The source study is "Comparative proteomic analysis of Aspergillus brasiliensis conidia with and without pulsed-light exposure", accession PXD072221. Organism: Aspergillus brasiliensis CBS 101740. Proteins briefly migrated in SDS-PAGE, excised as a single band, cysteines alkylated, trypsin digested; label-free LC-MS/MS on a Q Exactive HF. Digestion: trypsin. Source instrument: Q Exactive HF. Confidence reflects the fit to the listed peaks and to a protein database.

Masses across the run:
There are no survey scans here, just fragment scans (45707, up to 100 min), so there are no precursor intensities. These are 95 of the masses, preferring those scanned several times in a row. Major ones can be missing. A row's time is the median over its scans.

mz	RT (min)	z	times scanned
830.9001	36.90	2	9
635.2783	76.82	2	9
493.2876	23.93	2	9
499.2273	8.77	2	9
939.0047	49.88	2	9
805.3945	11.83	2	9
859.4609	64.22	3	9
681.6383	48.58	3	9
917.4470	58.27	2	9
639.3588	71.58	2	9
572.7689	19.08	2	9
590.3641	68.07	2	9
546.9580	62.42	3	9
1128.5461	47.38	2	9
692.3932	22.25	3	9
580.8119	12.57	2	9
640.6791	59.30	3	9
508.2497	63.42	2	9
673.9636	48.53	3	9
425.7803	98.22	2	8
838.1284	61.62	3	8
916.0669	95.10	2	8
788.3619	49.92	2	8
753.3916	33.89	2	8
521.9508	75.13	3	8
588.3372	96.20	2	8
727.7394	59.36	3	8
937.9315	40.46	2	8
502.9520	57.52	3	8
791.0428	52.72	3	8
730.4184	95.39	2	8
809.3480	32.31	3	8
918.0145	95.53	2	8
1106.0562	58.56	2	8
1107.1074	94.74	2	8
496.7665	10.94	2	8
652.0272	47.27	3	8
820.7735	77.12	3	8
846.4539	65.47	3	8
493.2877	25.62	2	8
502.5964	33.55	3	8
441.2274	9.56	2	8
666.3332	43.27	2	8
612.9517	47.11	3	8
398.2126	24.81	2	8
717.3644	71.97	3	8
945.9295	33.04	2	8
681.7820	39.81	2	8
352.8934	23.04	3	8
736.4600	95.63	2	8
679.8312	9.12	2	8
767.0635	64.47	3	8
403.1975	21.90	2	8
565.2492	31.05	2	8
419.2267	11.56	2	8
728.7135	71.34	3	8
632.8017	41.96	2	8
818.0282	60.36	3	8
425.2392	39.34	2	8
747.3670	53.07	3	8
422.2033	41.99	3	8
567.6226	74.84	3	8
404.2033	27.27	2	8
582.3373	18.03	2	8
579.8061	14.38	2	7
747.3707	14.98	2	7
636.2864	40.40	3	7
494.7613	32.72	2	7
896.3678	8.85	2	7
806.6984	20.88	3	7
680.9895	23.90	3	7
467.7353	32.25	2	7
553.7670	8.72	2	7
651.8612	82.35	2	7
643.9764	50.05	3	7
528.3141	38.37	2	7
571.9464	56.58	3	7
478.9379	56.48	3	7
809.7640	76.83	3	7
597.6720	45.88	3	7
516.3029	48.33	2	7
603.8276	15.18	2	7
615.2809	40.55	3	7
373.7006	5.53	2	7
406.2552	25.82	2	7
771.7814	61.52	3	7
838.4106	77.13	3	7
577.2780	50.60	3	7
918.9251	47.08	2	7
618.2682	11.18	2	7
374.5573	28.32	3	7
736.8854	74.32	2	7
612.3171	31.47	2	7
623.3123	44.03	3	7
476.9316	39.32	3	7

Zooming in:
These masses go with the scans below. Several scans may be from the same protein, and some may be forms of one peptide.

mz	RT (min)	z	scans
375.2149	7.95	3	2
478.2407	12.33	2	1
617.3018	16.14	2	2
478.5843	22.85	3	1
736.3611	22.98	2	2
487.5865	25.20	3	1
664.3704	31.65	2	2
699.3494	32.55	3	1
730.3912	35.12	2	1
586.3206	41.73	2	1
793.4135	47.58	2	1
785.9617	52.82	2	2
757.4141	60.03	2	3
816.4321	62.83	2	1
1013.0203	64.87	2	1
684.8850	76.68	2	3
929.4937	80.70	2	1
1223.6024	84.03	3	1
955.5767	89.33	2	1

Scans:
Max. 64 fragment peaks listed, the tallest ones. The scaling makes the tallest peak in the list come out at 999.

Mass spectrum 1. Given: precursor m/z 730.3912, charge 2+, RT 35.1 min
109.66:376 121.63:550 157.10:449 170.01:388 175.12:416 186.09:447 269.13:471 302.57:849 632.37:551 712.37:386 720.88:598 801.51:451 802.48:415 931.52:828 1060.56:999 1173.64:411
Ions assigned:
  175.12 y_1
  632.37 y_5
  802.48 y_7
  931.52 y_8
  1060.56 y_9
  1173.64 y_10
  186.09 b_2
  269.13 b_3-H2O
Proposed sequence: NATLEEAVTEVKR
Reliability: confident, 99%
From: 60S ribosomal protein L13 (ASPBRDRAFT_49821, A0A1L9UYP9)

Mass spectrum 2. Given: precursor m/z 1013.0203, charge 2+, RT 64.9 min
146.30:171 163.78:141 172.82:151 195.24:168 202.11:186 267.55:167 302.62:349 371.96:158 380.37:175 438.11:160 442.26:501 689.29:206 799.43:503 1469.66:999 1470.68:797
Ions assigned:
  799.43 y_7
  1469.66 y_14
  442.26 b_4
Proposed sequence: ITINIPSAEGNDPVEVEAR at M+1
Reliability: tentative, 40%
Close rivals: ITINIPSAEGN[Deamidated]DPVEVEAR (doubtful, 20%)
From: Hsp90 chaperone protein kinase-targeting subunit (ASPBRDRAFT_127201, A0A1L9UGQ1), if the peptide is right

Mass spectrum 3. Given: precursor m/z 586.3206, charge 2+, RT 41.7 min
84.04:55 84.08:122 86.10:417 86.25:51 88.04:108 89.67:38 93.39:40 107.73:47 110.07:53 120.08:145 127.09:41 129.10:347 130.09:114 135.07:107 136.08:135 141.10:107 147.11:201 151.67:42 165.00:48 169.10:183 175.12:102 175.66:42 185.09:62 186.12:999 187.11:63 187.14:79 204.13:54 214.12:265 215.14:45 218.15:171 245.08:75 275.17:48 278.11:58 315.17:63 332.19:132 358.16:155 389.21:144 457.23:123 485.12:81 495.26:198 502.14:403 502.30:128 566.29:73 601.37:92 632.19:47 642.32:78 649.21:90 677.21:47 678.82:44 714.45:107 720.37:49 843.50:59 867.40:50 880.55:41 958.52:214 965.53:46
Ions assigned:
  147.11 y_1
  204.13 y_2
  275.17 y_3
  389.21 y_4
  502.30 y_5
  601.37 y_6
  714.45 y_7
  843.50 y_8
  958.52 y_9
  214.12 b_2
  129.10 y_1-H2O
  130.09 y_1-NH3
  187.11 y_2-NH3
  186.12 a_2
  245.08 int DE
  358.16 int DEI
  457.23 int VDEI
  84.04 immonium E-H2O
  84.08 immonium K-NH3
  86.10 immonium L/I
  88.04 immonium D
Proposed sequence: NVDEIVINAGK
Reliability: confident, 99%
From: NAD(P)-binding domain-containing protein (ASPBRDRAFT_46826, A0A1L9UAC9)

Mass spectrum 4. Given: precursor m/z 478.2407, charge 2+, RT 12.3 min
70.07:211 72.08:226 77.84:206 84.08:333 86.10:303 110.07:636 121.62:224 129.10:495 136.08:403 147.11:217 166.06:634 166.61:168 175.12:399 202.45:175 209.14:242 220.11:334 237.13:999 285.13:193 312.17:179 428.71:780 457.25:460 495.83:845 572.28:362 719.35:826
Ions assigned:
  175.12 y_1
  457.25 y_4
  572.28 y_5
  719.35 y_6
  428.71 y_7(2+)
  237.13 b_2
  312.17 y_3-NH3
  209.14 a_2
  285.13 int HF
  70.07 immonium P
  72.08 immonium V
  110.07 immonium H
Proposed sequence: VHFDQPGR
Reliability: confident, 99%
From: 60S ribosomal protein L13 (ASPBRDRAFT_49821, A0A1L9UYP9)

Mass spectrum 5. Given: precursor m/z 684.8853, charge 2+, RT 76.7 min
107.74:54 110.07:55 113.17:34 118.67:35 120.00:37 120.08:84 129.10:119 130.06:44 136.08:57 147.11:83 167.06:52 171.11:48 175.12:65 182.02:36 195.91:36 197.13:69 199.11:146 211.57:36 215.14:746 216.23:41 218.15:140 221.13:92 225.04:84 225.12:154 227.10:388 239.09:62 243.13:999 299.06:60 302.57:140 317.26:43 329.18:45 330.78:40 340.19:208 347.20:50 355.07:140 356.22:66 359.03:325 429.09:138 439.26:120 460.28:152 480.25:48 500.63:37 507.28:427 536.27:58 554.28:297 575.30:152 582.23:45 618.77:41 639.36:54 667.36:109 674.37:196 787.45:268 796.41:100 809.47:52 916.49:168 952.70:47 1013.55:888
Ions assigned:
  147.11 y_1
  218.15 y_2
  347.20 y_3
  460.28 y_4
  575.30 y_5
  674.37 y_6
  787.45 y_7
  916.49 y_8
  1013.55 y_9
  507.28 y_9(2+)
  243.13 b_2
  356.22 b_3
  129.10 y_1-H2O
  329.18 y_3-H2O
  225.12 b_2-H2O
  215.14 a_2
  199.11 int PE-CO
  227.10 int PE
  340.19 int IPE
  439.26 int PEIV
  554.28 int PEIVD
Proposed sequence: ELIPEIVDIEAK
Reliability: confident, 99%
From: NAD(P)-binding domain-containing protein (ASPBRDRAFT_46826, A0A1L9UAC9)

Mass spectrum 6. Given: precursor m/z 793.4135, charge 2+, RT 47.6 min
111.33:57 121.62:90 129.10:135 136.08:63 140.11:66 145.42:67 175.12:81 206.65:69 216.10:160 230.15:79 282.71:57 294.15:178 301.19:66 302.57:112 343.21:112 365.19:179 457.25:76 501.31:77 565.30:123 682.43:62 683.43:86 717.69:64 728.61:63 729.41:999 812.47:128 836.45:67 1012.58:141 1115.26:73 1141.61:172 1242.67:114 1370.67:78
Ions assigned:
  175.12 y_1
  343.21 y_3
  457.25 y_4
  683.43 y_6
  812.47 y_7
  1012.58 y_9
  1141.61 y_10
  1242.67 y_11
  216.10 b_2
Proposed sequence: SQQTETVELLNPAR
Reliability: confident, 99%
From: Hsp90 chaperone protein kinase-targeting subunit (ASPBRDRAFT_127201, A0A1L9UGQ1)

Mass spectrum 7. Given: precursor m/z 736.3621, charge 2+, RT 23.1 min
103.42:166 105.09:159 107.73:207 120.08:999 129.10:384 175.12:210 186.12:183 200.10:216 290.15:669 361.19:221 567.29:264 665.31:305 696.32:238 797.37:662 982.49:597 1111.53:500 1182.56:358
Ions assigned:
  175.12 y_1
  567.29 y_5
  696.32 y_6
  797.37 y_7
  982.49 y_9
  1111.53 y_10
  1182.56 y_11
  665.31 y_12(2+)
  290.15 b_3
  361.19 b_4
  186.12 int GK
  120.08 immonium F
Proposed sequence: AAFAEGKTEGFTSR
Reliability: confident, 99%
From: 60S ribosomal protein L13 (ASPBRDRAFT_49821, A0A1L9UYP9)

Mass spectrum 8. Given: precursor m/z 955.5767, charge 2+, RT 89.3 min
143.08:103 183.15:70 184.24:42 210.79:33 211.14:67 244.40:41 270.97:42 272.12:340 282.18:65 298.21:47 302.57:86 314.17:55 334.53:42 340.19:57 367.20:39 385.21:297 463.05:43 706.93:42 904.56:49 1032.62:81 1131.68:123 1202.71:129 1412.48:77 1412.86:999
Ions assigned:
  904.56 y_7
  1032.62 y_8
  1131.68 y_9
  1202.71 y_10
  1412.86 y_12
  706.93 y_12(2+)
  143.08 b_2
  272.12 b_3
  385.21 b_4
  367.20 b_4-H2O
  183.15 int LP-CO
  211.14 int LP
  282.18 int PIA
  314.17 int AEL
Proposed sequence: AAELLPIAVQQLYVLLR
Reliability: confident, 99%
From: Signal recognition particle subunit SRP72 (ASPBRDRAFT_594660, A0A1L9UGV9)

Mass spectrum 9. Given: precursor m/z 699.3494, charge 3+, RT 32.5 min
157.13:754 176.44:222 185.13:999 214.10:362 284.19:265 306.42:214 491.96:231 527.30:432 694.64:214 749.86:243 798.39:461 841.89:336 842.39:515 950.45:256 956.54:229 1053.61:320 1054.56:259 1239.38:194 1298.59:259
Ions assigned:
  1054.56 y_9
  749.86 y_13(2+)
  798.39 y_14(2+)
  841.89 y_15(2+)
  185.13 b_2
  284.19 b_3
  1298.59 b_13
  157.13 a_2
  842.39 y_15(2+) iso1
Proposed sequence: IAVESPAEEDGTVTKTEYR at M+1
Reliability: fairly confident, 90%
From: rRNA 2'-O-methyltransferase fibrillarin (ASPBRDRAFT_39489, A0A1L9URY4)

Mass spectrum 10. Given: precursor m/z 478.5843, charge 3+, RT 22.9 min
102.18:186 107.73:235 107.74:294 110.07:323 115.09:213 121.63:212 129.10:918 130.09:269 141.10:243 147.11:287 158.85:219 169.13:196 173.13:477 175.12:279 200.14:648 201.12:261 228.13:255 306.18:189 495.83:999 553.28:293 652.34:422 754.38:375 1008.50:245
Ions assigned:
  175.12 y_1
  652.34 y_5
  1008.50 y_9
  553.28 y_10(2+)
  228.13 b_2
  200.14 a_2
Proposed sequence: NLTPGEAVYGEKR
Reliability: fairly confident, 90%
From: rRNA 2'-O-methyltransferase fibrillarin (ASPBRDRAFT_39489, A0A1L9URY4)

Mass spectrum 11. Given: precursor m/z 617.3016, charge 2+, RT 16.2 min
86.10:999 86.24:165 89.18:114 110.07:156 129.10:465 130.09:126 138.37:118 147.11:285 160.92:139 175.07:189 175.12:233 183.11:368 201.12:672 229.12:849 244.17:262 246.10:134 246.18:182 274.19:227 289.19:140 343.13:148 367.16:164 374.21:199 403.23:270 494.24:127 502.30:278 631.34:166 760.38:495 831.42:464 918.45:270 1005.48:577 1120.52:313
Ions assigned:
  147.11 y_1
  289.19 y_3
  403.23 y_4
  502.30 y_5
  631.34 y_6
  760.38 y_7
  831.42 y_8
  918.45 y_9
  1005.48 y_10
  1120.52 y_11
  229.12 b_2
  129.10 y_1-H2O
  130.09 y_1-NH3
  494.24 y_10-H2O(2+)
  201.12 a_2
  175.07 int SS
  86.10 immonium L/I
Proposed sequence: LDSSAEEVNAAK
Reliability: confident, 99%
From: 60S ribosomal protein L13 (ASPBRDRAFT_49821, A0A1L9UYP9)

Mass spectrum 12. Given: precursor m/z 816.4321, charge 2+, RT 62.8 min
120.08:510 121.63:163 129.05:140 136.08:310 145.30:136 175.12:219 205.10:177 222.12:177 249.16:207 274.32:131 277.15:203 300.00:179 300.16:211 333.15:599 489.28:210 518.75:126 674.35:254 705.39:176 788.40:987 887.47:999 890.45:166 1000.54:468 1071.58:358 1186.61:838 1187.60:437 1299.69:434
Ions assigned:
  175.12 y_1
  489.28 y_5
  674.35 y_7
  788.40 y_8
  887.47 y_9
  1000.54 y_10
  1071.58 y_11
  1186.61 y_12
  205.10 b_2
  333.15 b_3
  1299.69 b_13
  705.39 y_14-H2O(2+)
  300.16 int LDA
  120.08 immonium F
Proposed sequence: FGQLDALVNNAGVASR
Reliability: confident, 99%
From: Uncharacterized protein (ASPBRDRAFT_36648, A0A1L9V0E6)

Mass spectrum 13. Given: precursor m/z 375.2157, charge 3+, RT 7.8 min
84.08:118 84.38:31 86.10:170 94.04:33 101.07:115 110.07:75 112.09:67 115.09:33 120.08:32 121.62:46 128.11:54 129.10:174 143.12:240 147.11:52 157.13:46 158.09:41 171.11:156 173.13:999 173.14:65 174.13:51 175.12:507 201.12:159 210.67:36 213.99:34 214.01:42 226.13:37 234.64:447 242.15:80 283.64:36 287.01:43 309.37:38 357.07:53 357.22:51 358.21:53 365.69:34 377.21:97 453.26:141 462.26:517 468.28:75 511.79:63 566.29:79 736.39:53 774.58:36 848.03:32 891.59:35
Ions assigned:
  175.12 y_1
  468.28 y_3
  234.64 y_3(2+)
  377.21 y_6(2+)
  462.26 y_8(2+)
  511.79 y_9(2+)
  201.12 b_2
  158.09 y_1-NH3
  226.13 y_3-NH3(2+)
  566.29 y_4-NH3
  283.64 y_4-NH3(2+)
  736.39 y_6-NH3
  453.26 y_8-H2O(2+)
  173.13 a_2
  143.12 int GI-CO
  171.11 int GI
  242.15 int GIA
  86.10 immonium L/I
  110.07 immonium H
  112.09 immonium R-NH3
  174.13 a_2 iso1
Proposed sequence: TVGIAVDHRR
Reliability: confident, 98%
From: 60S ribosomal protein L13 (ASPBRDRAFT_49821, A0A1L9UYP9)

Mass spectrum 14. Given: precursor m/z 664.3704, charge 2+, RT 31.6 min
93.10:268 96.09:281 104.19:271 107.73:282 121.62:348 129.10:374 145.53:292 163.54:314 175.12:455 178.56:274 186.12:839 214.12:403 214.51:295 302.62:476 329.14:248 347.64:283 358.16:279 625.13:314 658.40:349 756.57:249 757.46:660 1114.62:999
Relative to scan 3, this peptide measures about 156.10 Da heavier. The peaks in common include that scan's b_2. Moved by the same mass: scan 3's y_5 to 658.40 (y_6 here), y_6 to 757.46 (y_7 here), y_9 to 1114.62 (y_10 here).
Ions assigned:
  175.12 y_1
  658.40 y_6
  757.46 y_7
  1114.62 y_10
  214.12 b_2
  329.14 b_3
  186.12 a_2
  358.16 int DEI
Proposed sequence: NVDEIVINAGKR
Reliability: fairly confident, 90%
From: NAD(P)-binding domain-containing protein (ASPBRDRAFT_46826, A0A1L9UAC9)

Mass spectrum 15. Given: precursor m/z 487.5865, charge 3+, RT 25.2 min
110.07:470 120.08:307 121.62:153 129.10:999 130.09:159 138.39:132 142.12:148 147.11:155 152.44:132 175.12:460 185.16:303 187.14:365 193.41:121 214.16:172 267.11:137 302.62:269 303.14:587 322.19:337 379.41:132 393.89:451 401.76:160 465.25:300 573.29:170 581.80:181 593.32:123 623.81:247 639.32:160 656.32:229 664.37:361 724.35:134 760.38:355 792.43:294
Ions assigned:
  175.12 y_1
  322.19 y_2
  664.37 y_6
  792.43 y_7
  465.25 y_8(2+)
  573.29 y_10(2+)
  623.81 y_11(2+)
  187.14 a_2
  110.07 immonium H
  120.08 immonium F
Proposed sequence: ITTSEHQAGTLFR
Reliability: confident, 99%
From: Hsp90 chaperone protein kinase-targeting subunit (ASPBRDRAFT_127201, A0A1L9UGQ1)

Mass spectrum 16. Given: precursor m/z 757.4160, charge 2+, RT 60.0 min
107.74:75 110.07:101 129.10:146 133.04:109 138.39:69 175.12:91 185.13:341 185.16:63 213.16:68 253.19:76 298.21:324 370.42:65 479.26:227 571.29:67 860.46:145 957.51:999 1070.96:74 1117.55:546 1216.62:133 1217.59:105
Ions assigned:
  175.12 y_1
  860.46 y_8
  957.51 y_9
  479.26 y_9(2+)
  1117.55 y_10
  1216.62 y_11
  185.13 b_2
  298.21 b_3
  185.16 int IV-CO
  213.16 int IV
  133.04 immonium C(cam)
Proposed sequence: IAIVC[Carbamidomethyl]PPTIYGPGR
Reliability: fairly confident, 90%
From: NAD(P)-binding domain-containing protein (ASPBRDRAFT_46826, A0A1L9UAC9)

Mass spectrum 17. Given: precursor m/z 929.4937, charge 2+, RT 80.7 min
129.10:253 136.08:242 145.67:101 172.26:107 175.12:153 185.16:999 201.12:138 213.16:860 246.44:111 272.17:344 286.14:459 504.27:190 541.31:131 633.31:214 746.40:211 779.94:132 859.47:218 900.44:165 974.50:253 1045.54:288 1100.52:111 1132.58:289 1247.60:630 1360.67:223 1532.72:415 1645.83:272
Ions assigned:
  504.27 y_4
  633.31 y_5
  746.40 y_6
  859.47 y_7
  974.50 y_8
  1045.54 y_9
  1132.58 y_10
  1247.60 y_11
  1360.67 y_12
  1532.72 y_14
  1645.83 y_15
  213.16 b_2
  129.10 y_1-H2O
  185.16 a_2
  286.14 int LGD
Proposed sequence: IVLGDLDSADIIEEEVK
Reliability: fairly confident, 90%
From: NAD(P)-binding domain-containing protein (ASPBRDRAFT_46826, A0A1L9UAC9)

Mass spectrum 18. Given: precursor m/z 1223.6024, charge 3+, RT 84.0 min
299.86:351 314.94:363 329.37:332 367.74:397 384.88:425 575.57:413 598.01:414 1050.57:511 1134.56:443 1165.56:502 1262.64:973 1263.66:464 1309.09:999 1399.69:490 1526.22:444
Ions assigned:
  1050.57 y_8
  1262.64 y_10
  1399.69 y_11
  1134.56 y_18-H2O(2+)
Proposed sequence: VFLTGVTGYIGGDTFYDVYQAHPDWQYSVLVR at M+2
Reliability: doubtful, 30%
Close rivals: VFLTGVTGYIGGDTFYDVYQ[Deamidated]AHPDWQYSVLVR at M+1 (doubtful, 30%)
From: NAD(P)-binding domain-containing protein (ASPBRDRAFT_46826, A0A1L9UAC9), if the peptide is right

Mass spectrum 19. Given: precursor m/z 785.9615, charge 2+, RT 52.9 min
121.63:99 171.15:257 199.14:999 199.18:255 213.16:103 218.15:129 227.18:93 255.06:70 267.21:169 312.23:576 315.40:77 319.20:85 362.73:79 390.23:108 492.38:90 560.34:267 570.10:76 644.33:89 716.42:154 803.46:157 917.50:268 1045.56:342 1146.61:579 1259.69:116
Ions assigned:
  218.15 y_2
  319.20 y_3
  390.23 y_4
  560.34 y_6
  716.42 y_8
  803.46 y_9
  917.50 y_10
  1045.56 y_12
  1146.61 y_13
  1259.69 y_14
  199.14 b_2
  312.23 b_3
  171.15 a_2
  199.18 int LI-CO
  213.16 int VL
  227.18 int LI
Proposed sequence: VVLITGANSGVGLATAK
Reliability: confident, 99%
From: Uncharacterized protein (ASPBRDRAFT_36648, A0A1L9V0E6)

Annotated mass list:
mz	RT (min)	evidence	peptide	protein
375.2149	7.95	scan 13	TVGIAVDHRR	60S ribosomal protein L13 (A0A1L9UYP9)
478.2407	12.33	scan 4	VHFDQPGR	60S ribosomal protein L13 (A0A1L9UYP9)
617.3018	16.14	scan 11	LDSSAEEVNAAK	60S ribosomal protein L13 (A0A1L9UYP9)
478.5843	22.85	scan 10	NLTPGEAVYGEKR	rRNA 2'-O-methyltransferase fibrillarin (A0A1L9URY4)
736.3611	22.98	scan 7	AAFAEGKTEGFTSR	60S ribosomal protein L13 (A0A1L9UYP9)
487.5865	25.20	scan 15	ITTSEHQAGTLFR	Hsp90 chaperone protein kinase-targeting subunit (A0A1L9UGQ1)
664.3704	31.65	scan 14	NVDEIVINAGKR	NAD(P)-binding domain-containing protein (A0A1L9UAC9)
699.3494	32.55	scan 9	IAVESPAEEDGTVTKTEYR at M+1	rRNA 2'-O-methyltransferase fibrillarin (A0A1L9URY4)
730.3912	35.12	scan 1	NATLEEAVTEVKR	60S ribosomal protein L13 (A0A1L9UYP9)
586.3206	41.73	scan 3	NVDEIVINAGK	NAD(P)-binding domain-containing protein (A0A1L9UAC9)
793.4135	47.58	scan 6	SQQTETVELLNPAR	Hsp90 chaperone protein kinase-targeting subunit (A0A1L9UGQ1)
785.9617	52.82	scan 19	VVLITGANSGVGLATAK	Uncharacterized protein (A0A1L9V0E6)
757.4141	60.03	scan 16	IAIVC[Carbamidomethyl]PPTIYGPGR	NAD(P)-binding domain-containing protein (A0A1L9UAC9)
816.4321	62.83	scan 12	FGQLDALVNNAGVASR	Uncharacterized protein (A0A1L9V0E6)
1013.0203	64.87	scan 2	ITINIPSAEGNDPVEVEAR at M+1 (only a guess)	Hsp90 chaperone protein kinase-targeting subunit (A0A1L9UGQ1), if the peptide is right
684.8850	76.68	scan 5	ELIPEIVDIEAK	NAD(P)-binding domain-containing protein (A0A1L9UAC9)
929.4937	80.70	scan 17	IVLGDLDSADIIEEEVK	NAD(P)-binding domain-containing protein (A0A1L9UAC9)
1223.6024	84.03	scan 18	VFLTGVTGYIGGDTFYDVYQAHPDWQYSVLVR at M+2 (only a guess)	NAD(P)-binding domain-containing protein (A0A1L9UAC9), if the peptide is right
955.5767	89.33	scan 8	AAELLPIAVQQLYVLLR	Signal recognition particle subunit SRP72 (A0A1L9UGV9)

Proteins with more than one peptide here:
- Scans 1, 4, 7, 11 and 13: 5 peptides of 60S ribosomal protein L13 (ASPBRDRAFT_49821, A0A1L9UYP9). These scans cover residues 24-31, 92-101, 136-161 and 170-182 of its 225 residues.
- Scans 3, 5, 14, 16 and 17: 5 peptides of NAD(P)-binding domain-containing protein (ASPBRDRAFT_46826, A0A1L9UAC9). These scans cover residues 54-70, 152-163, 170-183 and 326-337 of its 342 residues. Scan 18 may belong here too.
- Scans 6 and 15: 2 peptides of Hsp90 chaperone protein kinase-targeting subunit (ASPBRDRAFT_127201, A0A1L9UGQ1). These scans cover residues 201-214 and 323-335 of its 489 residues. Scan 2 may belong here too.
- Scans 9 and 10: 2 peptides of rRNA 2'-O-methyltransferase fibrillarin (ASPBRDRAFT_39489, A0A1L9URY4). These scans cover residues 102-133 of its 315 residues.
- Scans 12 and 19: 2 peptides of Uncharacterized protein (ASPBRDRAFT_36648, A0A1L9V0E6). These scans cover residues 5-21 and 83-98 of its 251 residues.